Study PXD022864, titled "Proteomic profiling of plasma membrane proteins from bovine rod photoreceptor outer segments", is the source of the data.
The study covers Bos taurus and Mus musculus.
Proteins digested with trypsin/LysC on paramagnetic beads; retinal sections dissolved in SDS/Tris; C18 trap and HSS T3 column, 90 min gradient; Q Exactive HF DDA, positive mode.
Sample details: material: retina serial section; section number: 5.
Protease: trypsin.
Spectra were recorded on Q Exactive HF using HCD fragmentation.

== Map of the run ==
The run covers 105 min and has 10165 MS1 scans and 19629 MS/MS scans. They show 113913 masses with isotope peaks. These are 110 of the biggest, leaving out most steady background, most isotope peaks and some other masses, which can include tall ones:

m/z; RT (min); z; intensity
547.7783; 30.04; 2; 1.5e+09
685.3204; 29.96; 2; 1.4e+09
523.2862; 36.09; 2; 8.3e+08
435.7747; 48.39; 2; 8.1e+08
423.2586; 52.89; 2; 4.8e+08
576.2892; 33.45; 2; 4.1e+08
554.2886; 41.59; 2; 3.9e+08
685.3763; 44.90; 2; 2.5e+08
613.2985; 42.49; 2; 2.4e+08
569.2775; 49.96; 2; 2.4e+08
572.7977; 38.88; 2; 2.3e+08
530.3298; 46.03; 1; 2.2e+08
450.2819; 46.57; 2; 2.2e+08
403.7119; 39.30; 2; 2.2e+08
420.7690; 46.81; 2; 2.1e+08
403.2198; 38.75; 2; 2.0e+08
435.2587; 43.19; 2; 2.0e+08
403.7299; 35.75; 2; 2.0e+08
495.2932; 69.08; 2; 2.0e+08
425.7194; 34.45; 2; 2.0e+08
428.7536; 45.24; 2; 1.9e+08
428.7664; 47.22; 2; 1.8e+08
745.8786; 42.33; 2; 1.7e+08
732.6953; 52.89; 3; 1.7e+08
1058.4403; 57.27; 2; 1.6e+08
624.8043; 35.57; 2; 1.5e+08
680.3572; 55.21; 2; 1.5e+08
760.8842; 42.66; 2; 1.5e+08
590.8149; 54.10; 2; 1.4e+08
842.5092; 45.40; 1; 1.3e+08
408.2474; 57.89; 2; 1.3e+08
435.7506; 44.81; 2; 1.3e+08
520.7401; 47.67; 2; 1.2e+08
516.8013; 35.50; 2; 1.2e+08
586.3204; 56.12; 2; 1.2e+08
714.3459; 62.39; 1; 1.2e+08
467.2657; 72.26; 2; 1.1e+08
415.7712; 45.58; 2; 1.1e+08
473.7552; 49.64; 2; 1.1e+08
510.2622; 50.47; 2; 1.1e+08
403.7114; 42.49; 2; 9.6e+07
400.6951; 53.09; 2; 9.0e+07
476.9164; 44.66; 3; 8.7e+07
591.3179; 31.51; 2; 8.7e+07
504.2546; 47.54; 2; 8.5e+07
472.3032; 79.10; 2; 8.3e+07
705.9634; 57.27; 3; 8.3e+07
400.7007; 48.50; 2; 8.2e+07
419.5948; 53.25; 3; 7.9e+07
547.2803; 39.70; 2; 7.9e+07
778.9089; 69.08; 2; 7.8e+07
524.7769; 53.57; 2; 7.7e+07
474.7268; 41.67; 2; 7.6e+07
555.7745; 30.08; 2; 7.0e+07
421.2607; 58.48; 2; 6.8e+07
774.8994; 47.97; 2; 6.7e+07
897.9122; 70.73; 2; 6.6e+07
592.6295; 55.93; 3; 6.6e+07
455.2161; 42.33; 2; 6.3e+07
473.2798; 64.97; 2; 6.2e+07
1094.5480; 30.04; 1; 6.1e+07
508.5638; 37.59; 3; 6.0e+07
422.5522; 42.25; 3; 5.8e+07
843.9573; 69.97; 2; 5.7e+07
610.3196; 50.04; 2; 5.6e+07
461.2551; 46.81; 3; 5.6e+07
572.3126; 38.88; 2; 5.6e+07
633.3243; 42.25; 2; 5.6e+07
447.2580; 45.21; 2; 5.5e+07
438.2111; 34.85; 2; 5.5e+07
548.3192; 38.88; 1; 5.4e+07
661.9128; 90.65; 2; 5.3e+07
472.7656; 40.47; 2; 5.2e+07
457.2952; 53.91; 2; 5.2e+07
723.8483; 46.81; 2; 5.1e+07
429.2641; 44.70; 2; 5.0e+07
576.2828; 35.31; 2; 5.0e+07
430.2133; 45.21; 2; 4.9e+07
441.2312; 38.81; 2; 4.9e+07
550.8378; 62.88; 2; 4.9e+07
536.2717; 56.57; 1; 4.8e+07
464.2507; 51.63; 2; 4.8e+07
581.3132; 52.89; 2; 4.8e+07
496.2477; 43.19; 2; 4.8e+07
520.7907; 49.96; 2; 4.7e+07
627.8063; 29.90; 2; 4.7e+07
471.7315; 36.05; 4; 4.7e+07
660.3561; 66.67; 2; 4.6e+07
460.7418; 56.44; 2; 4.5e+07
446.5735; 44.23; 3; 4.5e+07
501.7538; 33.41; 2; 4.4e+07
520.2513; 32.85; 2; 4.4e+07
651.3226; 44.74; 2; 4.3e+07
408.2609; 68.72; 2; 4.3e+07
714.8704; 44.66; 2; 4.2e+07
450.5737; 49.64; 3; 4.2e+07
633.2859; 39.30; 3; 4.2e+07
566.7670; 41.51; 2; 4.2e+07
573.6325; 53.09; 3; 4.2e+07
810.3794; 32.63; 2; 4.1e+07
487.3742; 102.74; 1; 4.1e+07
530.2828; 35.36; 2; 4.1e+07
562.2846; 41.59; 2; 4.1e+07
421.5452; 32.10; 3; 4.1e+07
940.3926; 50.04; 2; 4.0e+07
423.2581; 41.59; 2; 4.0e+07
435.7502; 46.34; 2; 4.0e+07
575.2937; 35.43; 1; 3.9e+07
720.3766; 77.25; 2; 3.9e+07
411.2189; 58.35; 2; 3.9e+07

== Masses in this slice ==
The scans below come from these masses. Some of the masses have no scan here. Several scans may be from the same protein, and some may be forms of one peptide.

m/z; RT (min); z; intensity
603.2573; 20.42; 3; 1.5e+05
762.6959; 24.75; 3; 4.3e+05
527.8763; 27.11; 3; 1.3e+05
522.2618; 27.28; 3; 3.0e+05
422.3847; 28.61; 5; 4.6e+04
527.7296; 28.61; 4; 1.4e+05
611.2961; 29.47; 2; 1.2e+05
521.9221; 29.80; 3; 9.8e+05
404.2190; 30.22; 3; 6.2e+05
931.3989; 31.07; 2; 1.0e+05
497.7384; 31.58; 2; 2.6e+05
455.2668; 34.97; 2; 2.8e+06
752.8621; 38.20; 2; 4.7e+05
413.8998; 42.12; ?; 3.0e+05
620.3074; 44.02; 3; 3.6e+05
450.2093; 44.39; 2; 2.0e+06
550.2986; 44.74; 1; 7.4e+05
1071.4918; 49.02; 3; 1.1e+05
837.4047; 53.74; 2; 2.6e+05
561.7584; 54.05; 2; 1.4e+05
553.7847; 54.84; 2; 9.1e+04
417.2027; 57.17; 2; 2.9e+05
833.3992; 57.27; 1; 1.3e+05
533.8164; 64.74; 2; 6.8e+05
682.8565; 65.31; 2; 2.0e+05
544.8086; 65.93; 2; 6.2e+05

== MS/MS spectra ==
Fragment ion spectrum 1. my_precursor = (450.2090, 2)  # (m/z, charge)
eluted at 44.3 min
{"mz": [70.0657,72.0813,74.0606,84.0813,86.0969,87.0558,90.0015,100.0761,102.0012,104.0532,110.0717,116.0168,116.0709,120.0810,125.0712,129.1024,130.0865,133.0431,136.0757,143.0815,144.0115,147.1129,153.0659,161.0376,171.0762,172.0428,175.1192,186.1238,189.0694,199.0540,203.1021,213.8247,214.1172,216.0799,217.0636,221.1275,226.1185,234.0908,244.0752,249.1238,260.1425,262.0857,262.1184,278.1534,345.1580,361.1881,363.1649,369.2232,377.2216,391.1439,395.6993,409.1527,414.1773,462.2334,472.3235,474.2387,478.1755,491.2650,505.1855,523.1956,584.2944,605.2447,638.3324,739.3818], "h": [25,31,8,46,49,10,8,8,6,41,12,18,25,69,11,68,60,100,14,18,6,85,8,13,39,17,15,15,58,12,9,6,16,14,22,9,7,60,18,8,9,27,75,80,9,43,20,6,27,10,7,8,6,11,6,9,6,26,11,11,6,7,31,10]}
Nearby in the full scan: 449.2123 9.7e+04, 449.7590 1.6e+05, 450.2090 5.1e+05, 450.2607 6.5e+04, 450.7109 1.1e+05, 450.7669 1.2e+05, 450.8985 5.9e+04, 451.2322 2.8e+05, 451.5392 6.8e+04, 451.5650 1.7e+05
Rank 1: C[Carbamidomethyl]TFNVMK [99%]
Source protein: Rod cGMP-specific 3',5'-cyclic phosphodiesterase subunit alpha (Pde6a, P27664)
Identified fragments:
- y1 +K, 147.1129
- y2 +M, 278.1534
- y3 +V, 377.2216
- y4 +N, 491.2650
- y5 +F, 638.3324
- y6 +T, 739.3818
- b2 +C[Carbamidomethyl]T, 262.0857
- b3 +F, 409.1527
- b4 +N, 523.1956
- y1-H2O, 129.1024
- y1-NH3, 130.0865
- y2-H2O, 260.1425
- y4-NH3, 474.2387
- y6-H2O++, 361.1881
- b2-H2O, 244.0752
- b3-H2O, 391.1439
- b4-H2O, 505.1855
- b5-NH3, 605.2447
- a1, 133.0431
- a2, 234.0908
- internal-NV-CO, 186.1238
- internal-NV, 214.1172
- internal-TF-CO, 221.1275
- internal-TF, 249.1238
- internal-FN, 262.1184
- internal-NVM, 345.1580
- internal-TFN, 363.1649
- internal-TFNV, 462.2334
- imm V, 72.0813
- imm T, 74.0606
- imm K-NH3, 84.0813
- imm N, 87.0558
- imm M, 104.0532
- imm F, 120.0810

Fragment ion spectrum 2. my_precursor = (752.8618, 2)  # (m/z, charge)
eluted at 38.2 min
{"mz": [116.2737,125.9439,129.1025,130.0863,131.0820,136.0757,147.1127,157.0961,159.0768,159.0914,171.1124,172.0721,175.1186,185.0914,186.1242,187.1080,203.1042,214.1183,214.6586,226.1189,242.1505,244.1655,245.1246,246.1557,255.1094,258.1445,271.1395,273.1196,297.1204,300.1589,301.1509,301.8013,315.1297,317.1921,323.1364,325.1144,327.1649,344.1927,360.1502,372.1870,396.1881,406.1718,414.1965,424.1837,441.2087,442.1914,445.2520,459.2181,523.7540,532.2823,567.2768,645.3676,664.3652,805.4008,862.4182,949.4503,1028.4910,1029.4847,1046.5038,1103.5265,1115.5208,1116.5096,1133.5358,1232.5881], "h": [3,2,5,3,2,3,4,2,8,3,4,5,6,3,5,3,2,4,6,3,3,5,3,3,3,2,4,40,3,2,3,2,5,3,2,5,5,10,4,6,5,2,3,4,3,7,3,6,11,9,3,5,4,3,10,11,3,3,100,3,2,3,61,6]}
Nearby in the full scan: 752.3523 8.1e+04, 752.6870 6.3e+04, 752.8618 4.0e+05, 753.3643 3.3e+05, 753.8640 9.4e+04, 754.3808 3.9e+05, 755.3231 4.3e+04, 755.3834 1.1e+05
Rank 1: TGNVSPSGC[Carbamidomethyl]LSQAAR [99%]
Source protein: Tumor necrosis factor alpha-induced protein 3 (Tnfaip3, Q60769)
Identified fragments:
- y1 +R, 175.1186
- y2 +A, 246.1557
- y3 +A, 317.1921
- y4 +Q, 445.2520
- y5 +S, 532.2823
- y6 +L, 645.3676
- y7 +C[Carbamidomethyl], 805.4008
- y8 +G, 862.4182
- y9 +S, 949.4503
- y10 +P, 1046.5038
- y10++, 523.7540
- y11 +S, 1133.5358
- y11++, 567.2768
- b2 +TG, 159.0768
- b3 +N, 273.1196
- b4 +V, 372.1870
- b5 +S, 459.2181
- y10-H2O, 1028.4910
- y10-NH3, 1029.4847
- y11-H2O, 1115.5208
- y11-NH3, 1116.5096
- b3-H2O, 255.1094
- b5-H2O, 441.2087
- b5-NH3, 442.1914
- a2, 131.0820
- a3, 245.1246
- a4, 344.1927
- internal-SP-CO, 157.0961
- internal-GN, 172.0721
- internal-SP, 185.0914
- internal-NV-CO, 186.1242
- internal-VS, 187.1080
- internal-NV, 214.1183
- internal-GNV, 271.1395
- internal-NVS, 301.1509

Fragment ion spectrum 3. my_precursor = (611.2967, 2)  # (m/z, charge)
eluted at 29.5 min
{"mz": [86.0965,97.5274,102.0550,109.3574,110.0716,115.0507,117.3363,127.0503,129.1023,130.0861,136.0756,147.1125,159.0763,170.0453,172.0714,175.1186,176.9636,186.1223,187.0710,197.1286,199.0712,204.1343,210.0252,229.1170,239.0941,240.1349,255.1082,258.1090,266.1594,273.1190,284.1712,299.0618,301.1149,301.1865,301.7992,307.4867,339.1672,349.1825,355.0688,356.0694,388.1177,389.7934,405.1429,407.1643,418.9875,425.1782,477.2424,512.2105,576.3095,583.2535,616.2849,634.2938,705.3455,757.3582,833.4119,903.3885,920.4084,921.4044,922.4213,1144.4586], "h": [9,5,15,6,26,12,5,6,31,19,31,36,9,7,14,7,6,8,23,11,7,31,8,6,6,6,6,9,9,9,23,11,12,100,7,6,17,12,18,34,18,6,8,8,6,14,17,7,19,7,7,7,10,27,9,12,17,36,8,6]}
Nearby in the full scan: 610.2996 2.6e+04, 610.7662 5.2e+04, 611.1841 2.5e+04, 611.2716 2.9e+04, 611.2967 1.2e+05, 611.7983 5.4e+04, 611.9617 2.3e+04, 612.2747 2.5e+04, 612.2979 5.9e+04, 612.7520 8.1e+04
Rank 1: [Gln->pyro-Glu]-QINASHTADPGK [90%]
Source protein: Tumor necrosis factor alpha-induced protein 3 (Tnfaip3, Q60769)
Identified fragments:
- y1 +K, 147.1125
- y2 +G, 204.1343
- y3 +P, 301.1865
- b3 +[Gln->pyro-Glu]-QIN, 339.1672
- b6 +ASH, 634.2938
- b9 +TAD, 921.4044
- y1-H2O, 129.1023
- y1-NH3, 130.0861
- y2-H2O, 186.1223
- b6-H2O, 616.2849
- b9-H2O, 903.3885
- a2, 197.1286
- internal-NAS-H2O, 255.1082
- internal-NAS, 273.1190
- internal-HTAD, 425.1782
- imm L/I, 86.0965
- imm H, 110.0716

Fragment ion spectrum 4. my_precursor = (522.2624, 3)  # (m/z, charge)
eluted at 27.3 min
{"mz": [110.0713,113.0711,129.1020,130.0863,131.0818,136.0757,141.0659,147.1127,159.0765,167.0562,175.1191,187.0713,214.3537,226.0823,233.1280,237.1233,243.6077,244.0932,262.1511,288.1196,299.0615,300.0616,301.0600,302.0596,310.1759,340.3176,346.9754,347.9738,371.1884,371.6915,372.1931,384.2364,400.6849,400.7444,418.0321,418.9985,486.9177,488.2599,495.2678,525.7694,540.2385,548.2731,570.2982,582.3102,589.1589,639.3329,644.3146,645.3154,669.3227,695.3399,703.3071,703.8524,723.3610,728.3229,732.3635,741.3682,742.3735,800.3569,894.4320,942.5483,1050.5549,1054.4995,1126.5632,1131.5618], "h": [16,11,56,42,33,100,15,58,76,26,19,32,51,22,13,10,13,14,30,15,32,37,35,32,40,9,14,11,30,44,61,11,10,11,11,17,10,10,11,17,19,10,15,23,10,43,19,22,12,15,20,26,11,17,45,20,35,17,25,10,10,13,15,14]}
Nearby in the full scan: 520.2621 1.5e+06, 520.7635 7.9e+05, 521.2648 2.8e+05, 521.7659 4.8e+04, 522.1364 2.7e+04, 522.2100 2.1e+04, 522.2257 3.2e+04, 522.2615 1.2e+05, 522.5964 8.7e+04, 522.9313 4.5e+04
Rank 1: TGENLRPQNGSTYK [99%]
Source protein: Zinc finger protein castor homolog 1 (Casz1, Q9CWL2)
Identified fragments:
- y1 +K, 147.1127
- y2 +Y, 310.1759
- y6, 669.3227
- y8 +PQ, 894.4320
- y9++ +R, 525.7694
- y10++ +L, 582.3102
- y11++ +N, 639.3329
- y12++ +E, 703.8524
- y13++ +G, 732.3635
- b2 +TG, 159.0765
- b3 +E, 288.1196
- y1-H2O, 129.1020
- y1-NH3, 130.0863
- y12-NH3++, 695.3399
- y13-H2O++, 723.3610
- b2-H2O, 141.0659
- a2, 131.0818
- internal-NLR, 384.2364
- imm Y, 136.0757

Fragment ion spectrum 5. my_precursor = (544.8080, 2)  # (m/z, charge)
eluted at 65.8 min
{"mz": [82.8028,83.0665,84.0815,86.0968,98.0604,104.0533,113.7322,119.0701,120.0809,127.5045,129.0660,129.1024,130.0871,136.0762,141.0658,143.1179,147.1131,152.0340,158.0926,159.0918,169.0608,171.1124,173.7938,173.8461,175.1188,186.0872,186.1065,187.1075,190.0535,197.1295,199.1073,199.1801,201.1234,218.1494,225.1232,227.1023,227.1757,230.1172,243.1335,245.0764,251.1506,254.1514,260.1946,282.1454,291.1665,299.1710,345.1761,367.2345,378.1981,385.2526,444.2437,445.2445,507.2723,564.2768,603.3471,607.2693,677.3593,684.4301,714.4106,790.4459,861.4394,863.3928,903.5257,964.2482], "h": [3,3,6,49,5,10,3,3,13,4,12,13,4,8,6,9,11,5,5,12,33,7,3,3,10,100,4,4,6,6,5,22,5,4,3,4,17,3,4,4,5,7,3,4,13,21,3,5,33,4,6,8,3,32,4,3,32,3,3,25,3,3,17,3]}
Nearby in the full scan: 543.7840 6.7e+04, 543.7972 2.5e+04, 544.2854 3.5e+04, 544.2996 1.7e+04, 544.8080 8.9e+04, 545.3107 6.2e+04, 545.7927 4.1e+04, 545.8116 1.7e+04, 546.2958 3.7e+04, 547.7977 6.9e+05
Rank 1: GQILLWSGSK [99%]
Source protein: Rod cGMP-specific 3',5'-cyclic phosphodiesterase subunit alpha (Pde6a, P27664)
Identified fragments:
- y1 +K, 147.1131
- y3 +GS, 291.1665
- y4 +S, 378.1981
- y5 +W, 564.2768
- y6 +L, 677.3593
- y7 +L, 790.4459
- y8 +I, 903.5257
- b2 +GQ, 186.0872
- b3 +I, 299.1710
- y1-H2O, 129.1024
- y1-NH3, 130.0871
- b2-NH3, 169.0608
- b3-NH3, 282.1454
- a2, 158.0926
- internal-IL-CO, 199.1801
- internal-IL, 227.1757
- imm K-NH3, 84.0815
- imm L/I, 86.0968
- imm W, 159.0918

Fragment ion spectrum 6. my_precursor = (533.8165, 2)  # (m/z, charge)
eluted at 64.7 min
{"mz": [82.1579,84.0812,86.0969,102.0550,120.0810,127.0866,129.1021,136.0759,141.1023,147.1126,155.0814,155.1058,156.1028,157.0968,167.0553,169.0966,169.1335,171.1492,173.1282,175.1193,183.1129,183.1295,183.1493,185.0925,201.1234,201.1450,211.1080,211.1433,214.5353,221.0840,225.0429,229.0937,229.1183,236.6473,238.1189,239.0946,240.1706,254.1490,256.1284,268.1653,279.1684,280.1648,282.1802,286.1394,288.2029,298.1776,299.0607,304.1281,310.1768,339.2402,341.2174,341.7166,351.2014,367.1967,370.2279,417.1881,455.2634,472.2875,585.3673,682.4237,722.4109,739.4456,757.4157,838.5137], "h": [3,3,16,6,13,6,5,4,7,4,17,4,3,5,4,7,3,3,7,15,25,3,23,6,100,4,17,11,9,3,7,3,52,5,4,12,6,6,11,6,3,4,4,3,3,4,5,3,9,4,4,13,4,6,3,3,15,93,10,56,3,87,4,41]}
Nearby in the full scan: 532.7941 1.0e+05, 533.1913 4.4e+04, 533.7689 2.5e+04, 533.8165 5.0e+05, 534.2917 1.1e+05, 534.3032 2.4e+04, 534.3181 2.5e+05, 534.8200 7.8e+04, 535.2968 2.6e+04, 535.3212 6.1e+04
Rank 1: EVVGPLPSLR [99%]
Source protein: Zinc finger protein castor homolog 1 (Casz1, Q9CWL2)
Identified fragments:
- y1 +R, 175.1193
- y2 +L, 288.2029
- y4 +PS, 472.2875
- y5 +L, 585.3673
- y6 +P, 682.4237
- y6++, 341.7166
- y7 +G, 739.4456
- y7++, 370.2279
- y8 +V, 838.5137
- b2 +EV, 229.1183
- y4-NH3, 455.2634
- b2-H2O, 211.1080
- b3-H2O, 310.1768
- b4-H2O, 367.1967
- a1, 102.0550
- a2, 201.1234
- internal-GP-CO, 127.0866
- internal-VG-CO, 129.1021
- internal-GP, 155.0814
- internal-VG, 157.0968
- internal-PL-CO, 183.1493
- internal-PS, 185.0925
- internal-PL, 211.1433
- internal-VGP, 254.1490
- internal-GPL, 268.1653
- internal-LPS-H2O, 280.1648
- internal-LPS, 298.1776
- imm L/I, 86.0969

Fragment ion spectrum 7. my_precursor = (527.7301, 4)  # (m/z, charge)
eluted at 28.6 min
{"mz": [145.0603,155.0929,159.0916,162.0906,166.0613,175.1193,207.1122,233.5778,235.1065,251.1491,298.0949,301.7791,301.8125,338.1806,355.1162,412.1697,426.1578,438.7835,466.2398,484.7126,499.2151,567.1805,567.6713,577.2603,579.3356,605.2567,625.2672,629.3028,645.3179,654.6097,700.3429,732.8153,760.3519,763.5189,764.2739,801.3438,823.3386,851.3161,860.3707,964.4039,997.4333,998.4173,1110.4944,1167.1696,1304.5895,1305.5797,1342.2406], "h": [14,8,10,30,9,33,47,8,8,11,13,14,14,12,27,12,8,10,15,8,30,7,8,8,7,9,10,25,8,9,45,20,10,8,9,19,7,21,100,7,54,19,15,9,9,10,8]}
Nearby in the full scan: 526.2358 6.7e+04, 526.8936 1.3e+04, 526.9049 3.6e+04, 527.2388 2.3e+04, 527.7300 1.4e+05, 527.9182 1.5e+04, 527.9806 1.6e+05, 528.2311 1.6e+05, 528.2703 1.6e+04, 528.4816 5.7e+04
Rank 1: FSGSQHC[Carbamidomethyl]GHIHC[Carbamidomethyl]AYQYR [99%]
Source protein: Zinc finger protein castor homolog 1 (Casz1, Q9CWL2)
Identified fragments:
- y1 +R, 175.1193
- y2 +Y, 338.1806
- y3 +Q, 466.2398
- y4 +Y, 629.3028
- y5 +A, 700.3429
- y6 +C[Carbamidomethyl], 860.3707
- y7 +H, 997.4333
- y7++, 499.2151
- y8 +I, 1110.4944
- y10 +GH, 1304.5895
- y11++ +C[Carbamidomethyl], 732.8153
- y12++ +H, 801.3438
- y13+++ +Q, 577.2603
- y15+++ +GS, 625.2672
- b2 +FS, 235.1065
- a2, 207.1122
- internal-SG, 145.0603
- internal-HI, 251.1491
- internal-HC[Carbamidomethyl], 298.0949
- internal-HC[Carbamidomethyl]G, 355.1162
- internal-QHC[Carbamidomethyl], 426.1578

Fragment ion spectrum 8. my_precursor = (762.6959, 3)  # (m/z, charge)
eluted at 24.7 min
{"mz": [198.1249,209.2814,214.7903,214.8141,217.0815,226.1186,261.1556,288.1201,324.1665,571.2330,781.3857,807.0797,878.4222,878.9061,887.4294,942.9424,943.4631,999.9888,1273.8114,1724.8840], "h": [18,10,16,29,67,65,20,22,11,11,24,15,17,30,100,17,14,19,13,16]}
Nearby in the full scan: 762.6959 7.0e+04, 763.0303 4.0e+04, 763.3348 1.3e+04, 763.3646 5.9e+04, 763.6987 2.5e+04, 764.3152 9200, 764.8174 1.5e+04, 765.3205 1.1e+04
Rank 1: no reliable match

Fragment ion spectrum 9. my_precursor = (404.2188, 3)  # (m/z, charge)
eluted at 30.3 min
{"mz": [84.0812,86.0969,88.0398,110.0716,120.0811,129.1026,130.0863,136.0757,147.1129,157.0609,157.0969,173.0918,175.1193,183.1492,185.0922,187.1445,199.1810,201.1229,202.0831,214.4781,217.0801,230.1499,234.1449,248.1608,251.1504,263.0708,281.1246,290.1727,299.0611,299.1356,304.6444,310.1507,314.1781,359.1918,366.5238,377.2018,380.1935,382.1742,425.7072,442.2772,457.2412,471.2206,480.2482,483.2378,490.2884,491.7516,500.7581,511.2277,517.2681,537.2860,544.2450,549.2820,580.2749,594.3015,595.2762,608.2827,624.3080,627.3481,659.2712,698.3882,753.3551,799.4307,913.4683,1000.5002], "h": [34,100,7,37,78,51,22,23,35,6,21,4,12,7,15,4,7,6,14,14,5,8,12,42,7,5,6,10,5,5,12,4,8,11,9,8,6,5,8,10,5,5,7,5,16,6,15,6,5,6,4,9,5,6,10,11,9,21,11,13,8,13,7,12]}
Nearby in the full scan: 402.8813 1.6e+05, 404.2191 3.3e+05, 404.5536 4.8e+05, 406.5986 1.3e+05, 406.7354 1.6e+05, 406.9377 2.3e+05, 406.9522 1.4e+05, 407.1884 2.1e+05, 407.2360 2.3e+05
Rank 1: LPSNTAHLETK [99%]
Source protein: Zinc finger protein castor homolog 1 (Casz1, Q9CWL2)
Identified fragments:
- y1 +K, 147.1129
- y2 +T, 248.1608
- y3 +E, 377.2018
- y4 +L, 490.2884
- y5 +H, 627.3481
- y5++, 314.1781
- y6 +A, 698.3882
- y7 +T, 799.4307
- y8 +N, 913.4683
- y8++, 457.2412
- y9 +S, 1000.5002
- y9++, 500.7581
- y10++ +P, 549.2820
- y10+++, 366.5238
- y1-H2O, 129.1026
- y1-NH3, 130.0863
- y2-H2O, 230.1499
- y3-H2O, 359.1918
- y9-H2O++, 491.7516
- a2, 183.1492
- internal-PS-CO, 157.0969
- internal-TA, 173.0918
- internal-PS, 185.0922
- internal-SN, 202.0831
- internal-HL, 251.1504
- internal-PSN-H2O, 281.1246
- internal-PSN, 299.1356
- internal-TAH, 310.1507
- internal-HLE, 380.1935
- internal-PSNTA, 471.2206
- internal-PSNTAH, 608.2827
- imm K-NH3, 84.0812
- imm L/I, 86.0969
- imm H, 110.0716

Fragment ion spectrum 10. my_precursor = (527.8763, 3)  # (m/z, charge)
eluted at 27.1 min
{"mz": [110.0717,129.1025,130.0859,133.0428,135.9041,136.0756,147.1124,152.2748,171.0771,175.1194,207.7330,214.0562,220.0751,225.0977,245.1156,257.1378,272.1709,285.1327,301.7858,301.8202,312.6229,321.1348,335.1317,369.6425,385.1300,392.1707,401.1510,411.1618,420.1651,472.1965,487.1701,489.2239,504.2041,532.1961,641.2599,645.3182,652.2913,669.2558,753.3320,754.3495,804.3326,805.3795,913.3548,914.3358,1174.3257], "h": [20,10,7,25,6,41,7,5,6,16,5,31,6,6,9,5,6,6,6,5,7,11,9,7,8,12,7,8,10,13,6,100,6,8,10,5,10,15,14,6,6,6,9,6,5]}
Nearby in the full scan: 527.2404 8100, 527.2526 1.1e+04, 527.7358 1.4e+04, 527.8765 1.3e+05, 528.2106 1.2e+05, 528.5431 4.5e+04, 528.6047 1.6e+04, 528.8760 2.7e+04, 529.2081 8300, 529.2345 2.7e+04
Rank 1: C[Carbamidomethyl]SHFHC[Carbamidomethyl]TYPGC[Carbamidomethyl]R [99%]
Source protein: Zinc finger protein castor homolog 1 (Casz1, Q9CWL2)
Identified fragments:
- y1 +R, 175.1194
- y3 +GC[Carbamidomethyl], 392.1707
- y4 +P, 489.2239
- y4++, 245.1156
- y5 +Y, 652.2913
- y6 +T, 753.3320
- y7 +C[Carbamidomethyl], 913.3548
- b3 +C[Carbamidomethyl]SH, 385.1300
- b4 +F, 532.1961
- b5 +H, 669.2558
- b5++, 335.1317
- y4-NH3, 472.1965
- a1, 133.0428
- a2, 220.0751
- a4, 504.2041
- a5, 641.2599
- internal-SH, 225.0977
- internal-HF-CO, 257.1378
- internal-HF, 285.1327
- imm H, 110.0717
- imm Y, 136.0756

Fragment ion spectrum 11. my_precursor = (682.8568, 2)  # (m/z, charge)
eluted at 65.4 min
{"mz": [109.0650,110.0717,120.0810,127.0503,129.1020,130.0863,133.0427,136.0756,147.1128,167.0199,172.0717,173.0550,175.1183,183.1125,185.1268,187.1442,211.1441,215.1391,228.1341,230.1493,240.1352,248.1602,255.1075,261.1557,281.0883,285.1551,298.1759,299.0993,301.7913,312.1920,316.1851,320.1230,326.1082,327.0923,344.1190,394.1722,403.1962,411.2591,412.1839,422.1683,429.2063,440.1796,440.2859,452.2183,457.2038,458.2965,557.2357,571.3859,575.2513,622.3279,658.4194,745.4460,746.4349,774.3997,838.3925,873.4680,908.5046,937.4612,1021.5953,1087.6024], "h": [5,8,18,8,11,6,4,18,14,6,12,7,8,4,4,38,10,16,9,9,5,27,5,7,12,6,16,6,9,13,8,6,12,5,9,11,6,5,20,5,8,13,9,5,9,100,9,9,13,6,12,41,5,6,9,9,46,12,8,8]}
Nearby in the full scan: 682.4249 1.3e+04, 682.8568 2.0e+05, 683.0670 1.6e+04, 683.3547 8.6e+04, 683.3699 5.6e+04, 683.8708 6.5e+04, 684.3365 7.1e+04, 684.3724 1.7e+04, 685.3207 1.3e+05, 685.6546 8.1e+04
Rank 1: GDGNLYSSLPLTK [99%]
Source protein: Tumor necrosis factor receptor superfamily member 16 (Ngfr, Q9Z0W1)
Identified fragments:
- y1 +K, 147.1128
- y2 +T, 248.1602
- y4 +PL, 458.2965
- y5 +L, 571.3859
- y6 +S, 658.4194
- y7 +S, 745.4460
- y8 +Y, 908.5046
- y9 +L, 1021.5953
- b2 +GD, 173.0550
- b4 +GN, 344.1190
- b5 +L, 457.2038
- y1-H2O, 129.1020
- y1-NH3, 130.0863
- y2-H2O, 230.1493
- y4-H2O, 440.2859
- b4-H2O, 326.1082
- b4-NH3, 327.0923
- b5-NH3, 440.1796
- a5, 429.2063
- internal-GN, 172.0717
- internal-LP, 211.1441
- internal-NL, 228.1341
- internal-GNL, 285.1551
- internal-SLP, 298.1759
- internal-PLT, 312.1920
- internal-SLPL, 411.2591
- imm Y, 136.0756
Further peaks fit a co-eluting peptide: TLTIVDTGIGM[Oxidation]TK (2+), giving b2 215.1391, b3 316.1851, y4 452.2183, y8 838.3925, y9 937.4612

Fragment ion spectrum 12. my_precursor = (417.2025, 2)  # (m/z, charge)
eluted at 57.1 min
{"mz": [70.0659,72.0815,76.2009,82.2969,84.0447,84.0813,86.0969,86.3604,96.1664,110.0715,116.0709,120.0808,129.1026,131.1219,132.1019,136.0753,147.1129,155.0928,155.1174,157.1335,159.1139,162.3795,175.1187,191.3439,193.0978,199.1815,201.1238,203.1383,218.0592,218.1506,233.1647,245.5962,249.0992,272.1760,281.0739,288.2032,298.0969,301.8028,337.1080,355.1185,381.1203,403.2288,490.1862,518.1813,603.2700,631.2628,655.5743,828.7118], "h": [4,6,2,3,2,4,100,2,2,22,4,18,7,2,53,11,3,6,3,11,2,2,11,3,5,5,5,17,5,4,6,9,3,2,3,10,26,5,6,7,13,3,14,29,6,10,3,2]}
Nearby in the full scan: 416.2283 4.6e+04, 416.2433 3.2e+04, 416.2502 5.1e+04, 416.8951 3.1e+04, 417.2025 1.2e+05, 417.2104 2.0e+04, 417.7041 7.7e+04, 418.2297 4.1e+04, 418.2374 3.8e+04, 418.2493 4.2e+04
Rank 1: HC[Carbamidomethyl]GYLAL [95%]
Source protein: ATP-dependent 6-phosphofructokinase, liver type (Pfkl, P12382) (or a close relative)
Identified fragments:
- y1 +L, 132.1019
- y2 +A, 203.1383
- b2 +HC[Carbamidomethyl], 298.0969
- b3 +G, 355.1185
- b4 +Y, 518.1813
- b5 +L, 631.2628
- b3-H2O, 337.1080
- a4, 490.1862
- a5, 603.2700
- internal-C[Carbamidomethyl]G, 218.0592
- internal-C[Carbamidomethyl]GY, 381.1203
- imm L/I, 86.0969
- imm H, 110.0715
- imm Y, 136.0753

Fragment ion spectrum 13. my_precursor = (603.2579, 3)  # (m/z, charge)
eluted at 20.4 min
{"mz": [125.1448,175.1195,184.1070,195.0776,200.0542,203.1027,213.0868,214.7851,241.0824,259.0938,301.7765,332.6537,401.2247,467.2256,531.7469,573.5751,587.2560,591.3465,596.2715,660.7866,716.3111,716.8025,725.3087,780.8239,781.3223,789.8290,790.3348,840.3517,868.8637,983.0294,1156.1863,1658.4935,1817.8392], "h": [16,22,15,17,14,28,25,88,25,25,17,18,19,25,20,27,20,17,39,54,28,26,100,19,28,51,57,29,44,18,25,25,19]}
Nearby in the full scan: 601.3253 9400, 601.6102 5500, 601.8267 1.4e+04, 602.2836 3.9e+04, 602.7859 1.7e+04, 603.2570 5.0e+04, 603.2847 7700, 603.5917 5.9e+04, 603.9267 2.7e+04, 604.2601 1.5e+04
Rank 1: AGTEEEEEEEEQSRR [99%]
Source protein: Proteasome assembly chaperone 1 (Psmg1, Q9JK23)
Identified fragments:
- y1 +R, 175.1195
- y7++, 467.2256
- y8++ +E, 531.7469
- y9++ +E, 596.2715
- y10++ +E, 660.7866
- y11++ +E, 725.3087
- y12++ +E, 789.8290
- y13++ +T, 840.3517
- y14++ +G, 868.8637
- y3-NH3, 401.2247
- y9-H2O++, 587.2560
- y11-H2O++, 716.3111
- y11-NH3++, 716.8025
- y12-H2O++, 780.8239
- y12-NH3++, 781.3223
- internal-EE-H2O, 241.0824
- internal-EE, 259.0938
- y12++ M+1, 790.3348

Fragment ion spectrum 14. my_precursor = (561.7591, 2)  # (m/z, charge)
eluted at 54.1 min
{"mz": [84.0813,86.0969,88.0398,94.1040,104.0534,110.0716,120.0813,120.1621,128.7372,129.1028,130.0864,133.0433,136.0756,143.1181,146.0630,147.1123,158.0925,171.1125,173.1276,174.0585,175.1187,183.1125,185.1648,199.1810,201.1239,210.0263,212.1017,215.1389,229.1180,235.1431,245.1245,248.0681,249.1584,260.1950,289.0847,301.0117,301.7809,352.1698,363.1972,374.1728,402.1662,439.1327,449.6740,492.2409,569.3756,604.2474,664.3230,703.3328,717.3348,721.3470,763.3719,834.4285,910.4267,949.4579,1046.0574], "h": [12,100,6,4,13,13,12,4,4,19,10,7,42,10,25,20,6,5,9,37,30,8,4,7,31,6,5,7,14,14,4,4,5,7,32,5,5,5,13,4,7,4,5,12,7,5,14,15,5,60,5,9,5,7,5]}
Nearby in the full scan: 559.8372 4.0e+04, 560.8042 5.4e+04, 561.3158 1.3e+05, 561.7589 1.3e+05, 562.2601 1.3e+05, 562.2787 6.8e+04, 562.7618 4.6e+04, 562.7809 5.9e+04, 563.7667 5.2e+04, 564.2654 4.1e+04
Rank 1: [Acetyl]-MDLGTAESTR [99%]
Source protein: Zinc finger protein castor homolog 1 (Casz1, Q9CWL2)
Identified fragments:
- y1 +R, 175.1187
- y3 +ST, 363.1972
- y4 +E, 492.2409
- y6 +TA, 664.3230
- y7 +G, 721.3470
- y8 +L, 834.4285
- y9 +D, 949.4579
- b1 +[Acetyl]-M, 174.0585
- b2 +D, 289.0847
- b3 +L, 402.1662
- y1-NH3, 158.0925
- y7-H2O, 703.3328
- y7-H2O++, 352.1698
- a1, 146.0630
- a3, 374.1728
- internal-LG-CO, 143.1181
- internal-LG, 171.1125
- internal-DL-CO, 201.1239
- internal-DL, 229.1180
- imm L/I, 86.0969
- imm D, 88.0398
- imm M, 104.0534

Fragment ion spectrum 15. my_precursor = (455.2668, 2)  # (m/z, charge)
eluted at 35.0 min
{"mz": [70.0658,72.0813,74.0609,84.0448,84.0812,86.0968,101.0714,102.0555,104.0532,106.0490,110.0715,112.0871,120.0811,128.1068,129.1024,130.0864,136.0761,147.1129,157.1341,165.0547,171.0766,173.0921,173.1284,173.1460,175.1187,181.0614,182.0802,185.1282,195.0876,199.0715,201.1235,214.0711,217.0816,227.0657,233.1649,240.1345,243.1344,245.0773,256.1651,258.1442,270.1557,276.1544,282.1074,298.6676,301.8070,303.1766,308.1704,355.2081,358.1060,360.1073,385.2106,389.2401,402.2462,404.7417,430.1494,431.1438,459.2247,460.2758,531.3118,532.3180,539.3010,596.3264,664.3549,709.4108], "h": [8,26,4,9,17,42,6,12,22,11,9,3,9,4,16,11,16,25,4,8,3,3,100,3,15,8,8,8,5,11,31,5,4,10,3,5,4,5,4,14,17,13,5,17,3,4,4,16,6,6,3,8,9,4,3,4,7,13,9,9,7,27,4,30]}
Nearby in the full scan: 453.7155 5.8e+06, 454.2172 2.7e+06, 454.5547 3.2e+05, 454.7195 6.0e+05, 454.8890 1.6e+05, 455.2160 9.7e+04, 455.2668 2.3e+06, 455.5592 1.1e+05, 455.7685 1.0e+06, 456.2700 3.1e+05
Rank 1: TVLGHVQR [99%]
Source protein: ATP-dependent 6-phosphofructokinase, liver type (Pfkl, P12382) (or a close relative)
Identified fragments:
- y1 +R, 175.1187
- y2 +Q, 303.1766
- y3 +V, 402.2462
- y4 +H, 539.3010
- y4++, 270.1557
- y5 +G, 596.3264
- y5++, 298.6676
- y6 +L, 709.4108
- y6++, 355.2081
- y7++ +V, 404.7417
- b2 +TV, 201.1235
- a1, 74.0609
- a2, 173.1284
- internal-GH, 195.0876
- internal-LGH, 308.1704
- imm V, 72.0813
- imm Q-NH3, 84.0448
- imm L/I, 86.0968
- imm Q, 101.0714
- imm H, 110.0715
- imm R-NH3, 112.0871

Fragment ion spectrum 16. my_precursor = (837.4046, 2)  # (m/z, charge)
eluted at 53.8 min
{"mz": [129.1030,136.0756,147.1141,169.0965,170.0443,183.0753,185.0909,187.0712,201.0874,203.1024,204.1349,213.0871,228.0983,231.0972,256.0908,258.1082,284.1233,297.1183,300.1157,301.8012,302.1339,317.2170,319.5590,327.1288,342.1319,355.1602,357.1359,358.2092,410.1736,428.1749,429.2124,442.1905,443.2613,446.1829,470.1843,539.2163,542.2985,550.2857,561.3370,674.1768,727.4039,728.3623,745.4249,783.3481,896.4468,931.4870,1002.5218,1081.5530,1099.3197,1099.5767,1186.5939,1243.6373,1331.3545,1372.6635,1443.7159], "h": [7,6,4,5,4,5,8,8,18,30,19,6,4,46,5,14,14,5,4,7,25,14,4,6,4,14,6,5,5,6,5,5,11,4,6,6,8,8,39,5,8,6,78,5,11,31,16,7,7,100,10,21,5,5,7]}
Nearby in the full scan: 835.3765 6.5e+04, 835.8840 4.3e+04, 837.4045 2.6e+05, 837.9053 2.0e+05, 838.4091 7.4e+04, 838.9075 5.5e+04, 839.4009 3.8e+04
Rank 1: TEAEGSPAGEPSPFLGK [99%]
Source protein: Zinc finger protein castor homolog 1 (Casz1, Q9CWL2)
Identified fragments:
- y1 +K, 147.1141
- y2 +G, 204.1349
- y3 +L, 317.2170
- y5 +PF, 561.3370
- y7 +PS, 745.4249
- y9 +GE, 931.4870
- y10 +A, 1002.5218
- y11 +P, 1099.5767
- y11++, 550.2857
- y12 +S, 1186.5939
- y13 +G, 1243.6373
- y14 +E, 1372.6635
- y15 +A, 1443.7159
- b2 +TE, 231.0972
- b3 +A, 302.1339
- y1-H2O, 129.1030
- y7-H2O, 727.4039
- y11-H2O, 1081.5530
- b2-H2O, 213.0871
- b3-H2O, 284.1233
- b5-H2O, 470.1843
- a2, 203.1024
- internal-PA, 169.0965
- internal-EA-H2O, 183.0753
- internal-SP, 185.0909
- internal-EG, 187.0712
- internal-EA, 201.0874
- internal-AEG, 258.1082
- internal-PAGE, 355.1602
- internal-PFL, 358.2092
- internal-PSPF, 429.2124
- internal-PSPFL, 542.2985

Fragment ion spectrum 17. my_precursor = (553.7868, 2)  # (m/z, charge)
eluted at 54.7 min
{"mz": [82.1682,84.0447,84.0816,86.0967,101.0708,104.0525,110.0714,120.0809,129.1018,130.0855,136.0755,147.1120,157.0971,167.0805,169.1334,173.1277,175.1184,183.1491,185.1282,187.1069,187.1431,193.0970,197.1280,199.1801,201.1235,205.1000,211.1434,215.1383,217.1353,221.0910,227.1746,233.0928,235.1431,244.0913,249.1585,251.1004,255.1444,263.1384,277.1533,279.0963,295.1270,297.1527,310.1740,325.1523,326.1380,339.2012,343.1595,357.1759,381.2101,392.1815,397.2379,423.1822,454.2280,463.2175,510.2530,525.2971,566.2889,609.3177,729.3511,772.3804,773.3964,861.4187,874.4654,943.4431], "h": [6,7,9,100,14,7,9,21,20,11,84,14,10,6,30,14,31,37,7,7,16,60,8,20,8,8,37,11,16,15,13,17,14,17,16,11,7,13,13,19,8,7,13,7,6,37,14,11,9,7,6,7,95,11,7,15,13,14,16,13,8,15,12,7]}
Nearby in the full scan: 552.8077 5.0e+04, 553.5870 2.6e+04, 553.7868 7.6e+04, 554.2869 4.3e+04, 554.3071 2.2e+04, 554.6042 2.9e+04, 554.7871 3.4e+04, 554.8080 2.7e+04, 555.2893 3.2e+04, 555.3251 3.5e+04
Rank 1: unidentified

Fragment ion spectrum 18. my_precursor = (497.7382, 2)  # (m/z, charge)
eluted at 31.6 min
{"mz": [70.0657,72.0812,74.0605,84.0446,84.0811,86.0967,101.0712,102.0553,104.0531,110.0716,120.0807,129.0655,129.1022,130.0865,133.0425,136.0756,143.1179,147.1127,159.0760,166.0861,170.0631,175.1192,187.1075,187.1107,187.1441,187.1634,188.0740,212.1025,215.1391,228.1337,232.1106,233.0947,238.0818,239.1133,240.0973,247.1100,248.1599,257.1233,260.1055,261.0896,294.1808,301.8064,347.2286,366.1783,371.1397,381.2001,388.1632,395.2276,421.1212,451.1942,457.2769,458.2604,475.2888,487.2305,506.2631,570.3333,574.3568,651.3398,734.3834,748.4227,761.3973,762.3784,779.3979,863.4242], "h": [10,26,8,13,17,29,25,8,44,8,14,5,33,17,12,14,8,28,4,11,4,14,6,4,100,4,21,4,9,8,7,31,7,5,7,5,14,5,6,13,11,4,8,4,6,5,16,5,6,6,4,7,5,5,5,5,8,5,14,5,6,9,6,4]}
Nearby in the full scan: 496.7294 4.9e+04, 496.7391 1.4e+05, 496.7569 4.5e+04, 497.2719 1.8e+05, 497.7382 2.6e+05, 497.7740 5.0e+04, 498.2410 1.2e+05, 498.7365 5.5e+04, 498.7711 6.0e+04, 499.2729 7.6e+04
Rank 1: MEC[Carbamidomethyl]VQVTK [99%]
Source protein: ATP-dependent 6-phosphofructokinase, liver type (Pfkl, P12382) (or a close relative)
Identified fragments:
- y1 +K, 147.1127
- y2 +T, 248.1599
- y3 +V, 347.2286
- y4 +Q, 475.2888
- y5 +V, 574.3568
- y6 +C[Carbamidomethyl], 734.3834
- y7 +E, 863.4242
- b2 +ME, 261.0896
- b3 +C[Carbamidomethyl], 421.1212
- y1-H2O, 129.1022
- y1-NH3, 130.0865
- y4-H2O, 457.2769
- y4-NH3, 458.2604
- a2, 233.0947
- internal-C[Carbamidomethyl]VQ, 388.1632
- internal-C[Carbamidomethyl]VQV, 487.2305
- imm V, 72.0812
- imm T, 74.0605
- imm E-H2O, 84.0446
- imm K-NH3, 84.0811
- imm Q, 101.0712
- imm E, 102.0553
- imm M, 104.0531
- imm C(cam), 133.0425

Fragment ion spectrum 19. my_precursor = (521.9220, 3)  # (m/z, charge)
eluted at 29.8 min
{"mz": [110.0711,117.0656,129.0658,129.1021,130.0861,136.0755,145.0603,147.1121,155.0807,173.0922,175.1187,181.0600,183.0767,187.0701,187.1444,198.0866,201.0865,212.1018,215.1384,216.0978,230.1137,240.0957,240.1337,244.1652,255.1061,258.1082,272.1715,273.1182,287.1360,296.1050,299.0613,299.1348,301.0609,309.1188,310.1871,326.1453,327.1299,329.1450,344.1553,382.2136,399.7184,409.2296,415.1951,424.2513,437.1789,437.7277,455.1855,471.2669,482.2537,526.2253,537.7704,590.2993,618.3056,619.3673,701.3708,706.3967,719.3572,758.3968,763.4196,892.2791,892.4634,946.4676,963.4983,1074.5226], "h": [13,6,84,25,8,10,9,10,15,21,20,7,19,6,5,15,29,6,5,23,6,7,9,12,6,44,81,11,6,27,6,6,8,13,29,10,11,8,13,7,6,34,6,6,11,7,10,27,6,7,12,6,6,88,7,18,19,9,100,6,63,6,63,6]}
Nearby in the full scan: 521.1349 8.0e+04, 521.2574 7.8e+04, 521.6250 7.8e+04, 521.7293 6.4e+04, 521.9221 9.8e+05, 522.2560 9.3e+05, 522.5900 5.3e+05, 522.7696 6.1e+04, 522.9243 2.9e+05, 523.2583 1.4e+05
Rank 1: GAEAGSQAEGSPLHPR [99%]
Source protein: Zinc finger protein castor homolog 1 (Casz1, Q9CWL2)
Identified fragments:
- y1 +R, 175.1187
- y2 +P, 272.1715
- y3 +H, 409.2296
- y5 +PL, 619.3673
- y5++, 310.1871
- y6 +S, 706.3967
- y7 +G, 763.4196
- y7++, 382.2136
- y8 +E, 892.4634
- y9 +A, 963.4983
- y9++, 482.2537
- y12++ +GSQ, 618.3056
- b2 +GA, 129.0658
- b3 +E, 258.1082
- b4 +A, 329.1450
- y8-H2O++, 437.7277
- y9-NH3, 946.4676
- y10-NH3, 1074.5226
- y10-NH3++, 537.7704
- b3-H2O, 240.0957
- b6-H2O, 455.1855
- a3, 230.1137
- internal-GS-CO, 117.0656
- internal-GS, 145.0603
- internal-AE-CO, 173.0922
- internal-AE-H2O, 183.0767
- internal-EG, 187.0701
- internal-SQ-H2O, 198.0866
- internal-AE, 201.0865
- internal-SQ, 216.0978
- internal-GSQ-H2O, 255.1061
- internal-GSQ, 273.1182
- internal-SQA, 287.1360
- internal-AGSQ, 344.1553
- imm H, 110.0711

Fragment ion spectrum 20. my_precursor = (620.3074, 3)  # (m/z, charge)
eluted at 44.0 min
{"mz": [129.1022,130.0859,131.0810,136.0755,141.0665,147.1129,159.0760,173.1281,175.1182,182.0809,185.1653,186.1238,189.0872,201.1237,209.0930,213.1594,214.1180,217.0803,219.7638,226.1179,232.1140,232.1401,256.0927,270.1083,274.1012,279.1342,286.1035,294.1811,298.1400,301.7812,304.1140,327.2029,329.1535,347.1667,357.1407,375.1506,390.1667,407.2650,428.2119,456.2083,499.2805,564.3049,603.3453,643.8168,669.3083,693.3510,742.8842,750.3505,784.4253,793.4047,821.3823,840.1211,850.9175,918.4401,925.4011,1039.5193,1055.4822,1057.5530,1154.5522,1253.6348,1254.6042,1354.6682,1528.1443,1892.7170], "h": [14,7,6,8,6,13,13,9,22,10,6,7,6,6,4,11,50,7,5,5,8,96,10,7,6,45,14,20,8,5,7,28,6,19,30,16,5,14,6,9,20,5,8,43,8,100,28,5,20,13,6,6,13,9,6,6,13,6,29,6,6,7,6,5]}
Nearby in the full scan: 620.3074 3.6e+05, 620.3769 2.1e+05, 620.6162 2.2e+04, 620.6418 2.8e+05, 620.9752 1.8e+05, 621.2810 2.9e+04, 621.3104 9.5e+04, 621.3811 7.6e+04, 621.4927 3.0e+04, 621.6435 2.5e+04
Rank 1: ASDTVVC[Carbamidomethyl]EGRPQVLN[Deamidated]GR [99%]
Source protein: Membrane-associated phosphatidylinositol transfer protein 1 (Pitpnm1, O35954)
Identified fragments:
- y1 +R, 175.1182
- y2 +G, 232.1401
- y3 +N[Deamidated], 347.1667
- y7, 784.4253
- y9++ +GR, 499.2805
- y11++ +C[Carbamidomethyl]E, 643.8168
- y12++ +V, 693.3510
- y13++ +V, 742.8842
- y14++ +T, 793.4047
- y15++ +D, 850.9175
- b2 +AS, 159.0760
- b3 +D, 274.1012
- b4 +T, 375.1506
- y3-H2O, 329.1535
- b2-H2O, 141.0665
- b3-H2O, 256.0927
- b4-H2O, 357.1407
- b5-H2O, 456.2083
- a2, 131.0810
- internal-TV-CO, 173.1281
- internal-VL-CO, 185.1653
- internal-DT-CO, 189.0872
- internal-TV, 201.1237
- internal-VL, 213.1594
- internal-DT, 217.0803
- internal-PQ, 226.1179
- internal-SDT-H2O, 286.1035
- internal-SDT, 304.1140

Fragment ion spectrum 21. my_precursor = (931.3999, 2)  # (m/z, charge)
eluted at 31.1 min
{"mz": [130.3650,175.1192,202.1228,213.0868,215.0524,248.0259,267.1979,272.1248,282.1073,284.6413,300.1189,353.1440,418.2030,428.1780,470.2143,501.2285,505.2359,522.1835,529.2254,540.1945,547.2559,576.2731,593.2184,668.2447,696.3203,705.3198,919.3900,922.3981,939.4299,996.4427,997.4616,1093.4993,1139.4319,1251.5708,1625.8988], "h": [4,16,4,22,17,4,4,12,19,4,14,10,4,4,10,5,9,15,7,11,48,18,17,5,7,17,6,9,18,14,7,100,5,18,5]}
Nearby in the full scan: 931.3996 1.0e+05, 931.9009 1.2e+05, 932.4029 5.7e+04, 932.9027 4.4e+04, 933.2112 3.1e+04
Rank 1: [Gln->pyro-Glu]-QEPDSAGTPGPHEASQDR [99%]
Source protein: Zinc finger protein castor homolog 1 (Casz1, Q9CWL2)
Identified fragments:
- y1 +R, 175.1192
- y3 +QD, 418.2030
- y4 +S, 505.2359
- y5 +A, 576.2731
- y6 +E, 705.3198
- y8 +PH, 939.4299
- y9 +G, 996.4427
- y10 +P, 1093.4993
- y10++, 547.2559
- y12 +GT, 1251.5708
- b5, 540.1945
- b7 +AG, 668.2447
- y14-H2O++, 696.3203
- b5-H2O, 522.1835
- b6-H2O, 593.2184
- a2, 213.0868
- precursor-H2O++, 922.3981
- internal-PDS-H2O, 282.1073
- internal-PDS, 300.1189
- internal-PDSAG, 428.1780
- internal-PDSAGT, 529.2254

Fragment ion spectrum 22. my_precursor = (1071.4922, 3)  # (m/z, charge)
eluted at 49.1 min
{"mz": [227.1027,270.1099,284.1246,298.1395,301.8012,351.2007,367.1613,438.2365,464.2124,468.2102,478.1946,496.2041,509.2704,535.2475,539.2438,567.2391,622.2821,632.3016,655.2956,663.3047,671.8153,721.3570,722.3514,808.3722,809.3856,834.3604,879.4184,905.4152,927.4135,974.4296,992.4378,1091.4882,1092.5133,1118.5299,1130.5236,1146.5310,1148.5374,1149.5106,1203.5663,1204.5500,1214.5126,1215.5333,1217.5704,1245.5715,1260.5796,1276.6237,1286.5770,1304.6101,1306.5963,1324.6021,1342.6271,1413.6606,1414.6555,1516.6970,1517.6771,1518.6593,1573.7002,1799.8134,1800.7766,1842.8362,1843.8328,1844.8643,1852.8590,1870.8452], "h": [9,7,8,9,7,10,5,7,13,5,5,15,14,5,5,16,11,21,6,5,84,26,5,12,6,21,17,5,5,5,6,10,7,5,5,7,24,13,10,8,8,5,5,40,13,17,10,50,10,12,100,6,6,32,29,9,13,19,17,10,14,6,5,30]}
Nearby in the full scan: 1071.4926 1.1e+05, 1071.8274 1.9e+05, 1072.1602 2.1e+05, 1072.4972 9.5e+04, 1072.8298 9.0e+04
Rank 1: SSTEARPGTSTAGTPDGPEAPPGPDASPDASFGK [99%]
Source protein: Membrane-associated phosphatidylinositol transfer protein 1 (Pitpnm1, O35954)
Identified fragments:
- y3 +FGK, 351.2007
- y4 +S, 438.2365
- y5 +A, 509.2704
- y7 +PD, 721.3570
- y8 +S, 808.3722
- y9 +A, 879.4184
- y11 +PD, 1091.4882
- y12 +G, 1148.5374
- y13 +P, 1245.5715
- y14 +P, 1342.6271
- y14++, 671.8153
- y15 +A, 1413.6606
- b6, 632.3016
- b12, 1146.5310
- b13 +G, 1203.5663
- b14 +T, 1304.6101
- b16 +PD, 1516.6970
- b17 +G, 1573.7002
- b19 +PE, 1799.8134
- b20 +A, 1870.8452
- y12-H2O, 1130.5236
- y14-H2O, 1324.6021
- y14-NH3++, 663.3047
- b14-H2O, 1286.5770
- b20-H2O, 1852.8590
- b20-NH3++, 927.4135
- a20, 1842.8362
- internal-PE, 227.1027
- internal-PDG, 270.1099
- internal-GPE, 284.1246
- internal-PEA, 298.1395
- internal-PDGP, 367.1613
- internal-PPGPD, 464.2124
- internal-PDASP, 468.2102
- internal-PDGPE, 496.2041
- internal-PPGPDA, 535.2475
- internal-PDGPEA, 567.2391
- y15 M+1, 1414.6555
- a20 M+1, 1843.8328

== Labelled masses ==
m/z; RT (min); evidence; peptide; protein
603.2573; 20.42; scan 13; AGTEEEEEEEEQSRR; Psmg1
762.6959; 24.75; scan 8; unknown; -
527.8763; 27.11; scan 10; C[Carbamidomethyl]SHFHC[Carbamidomethyl]TYPGC[Carbamidomethyl]R; Casz1
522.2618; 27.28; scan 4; TGENLRPQNGSTYK; Casz1
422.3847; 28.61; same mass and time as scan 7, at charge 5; FSGSQHC[Carbamidomethyl]GHIHC[Carbamidomethyl]AYQYR; Casz1
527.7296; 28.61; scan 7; FSGSQHC[Carbamidomethyl]GHIHC[Carbamidomethyl]AYQYR; Casz1
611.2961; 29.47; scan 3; [Gln->pyro-Glu]-QINASHTADPGK; Tnfaip3
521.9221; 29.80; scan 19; GAEAGSQAEGSPLHPR; Casz1
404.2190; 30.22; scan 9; LPSNTAHLETK; Casz1
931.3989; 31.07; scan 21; [Gln->pyro-Glu]-QEPDSAGTPGPHEASQDR; Casz1
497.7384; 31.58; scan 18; MEC[Carbamidomethyl]VQVTK; Pfkl (or a close relative)
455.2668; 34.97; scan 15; TVLGHVQR; Pfkl (or a close relative)
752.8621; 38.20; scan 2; TGNVSPSGC[Carbamidomethyl]LSQAAR; Tnfaip3
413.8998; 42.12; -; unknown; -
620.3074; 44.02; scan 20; ASDTVVC[Carbamidomethyl]EGRPQVLN[Deamidated]GR; Pitpnm1
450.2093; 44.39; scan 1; C[Carbamidomethyl]TFNVMK; Pde6a
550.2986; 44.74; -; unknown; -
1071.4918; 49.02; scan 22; SSTEARPGTSTAGTPDGPEAPPGPDASPDASFGK; Pitpnm1
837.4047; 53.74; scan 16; TEAEGSPAGEPSPFLGK; Casz1
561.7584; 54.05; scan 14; [Acetyl]-MDLGTAESTR; Casz1
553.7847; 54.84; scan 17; unknown; -
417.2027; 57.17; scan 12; HC[Carbamidomethyl]GYLAL; Pfkl (or a close relative)
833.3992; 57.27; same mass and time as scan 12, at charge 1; HC[Carbamidomethyl]GYLAL; Pfkl (or a close relative)
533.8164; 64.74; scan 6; EVVGPLPSLR; Casz1
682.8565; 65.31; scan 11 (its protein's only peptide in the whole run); GDGNLYSSLPLTK; Ngfr (rests on one peptide)
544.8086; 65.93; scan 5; GQILLWSGSK; Pde6a

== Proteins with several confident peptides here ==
- Scans 1 and 5: 2 peptides of Rod cGMP-specific 3',5'-cyclic phosphodiesterase subunit alpha (Pde6a, P27664). These scans cover residues 77-83 and 238-247 of its 859 residues.
- Scans 2 and 3: 2 peptides of Tumor necrosis factor alpha-induced protein 3 (Tnfaip3, Q60769). These scans cover residues 494-505 and 567-581 of its 775 residues.
- Scans 4, 6, 7, 9, 10, 14, 16, 19 and 21: 9 peptides of Zinc finger protein castor homolog 1 (Casz1, Q9CWL2). These scans cover residues 1-10, 47-62, 267-287, 320-333, 470-486, 912-929, 976-992 and 1568-1579 of its 1761 residues.
- Scans 12, 15 and 18: 3 peptides of ATP-dependent 6-phosphofructokinase, liver type (Pfkl, P12382). These scans cover residues 211-217, 294-301 and 349-356 of its 780 residues. Each could also come from a close relative.
- Scans 20 and 22: 2 peptides of Membrane-associated phosphatidylinositol transfer protein 1 (Pitpnm1, O35954). These scans cover residues 274-307 and 921-937 of its 1243 residues.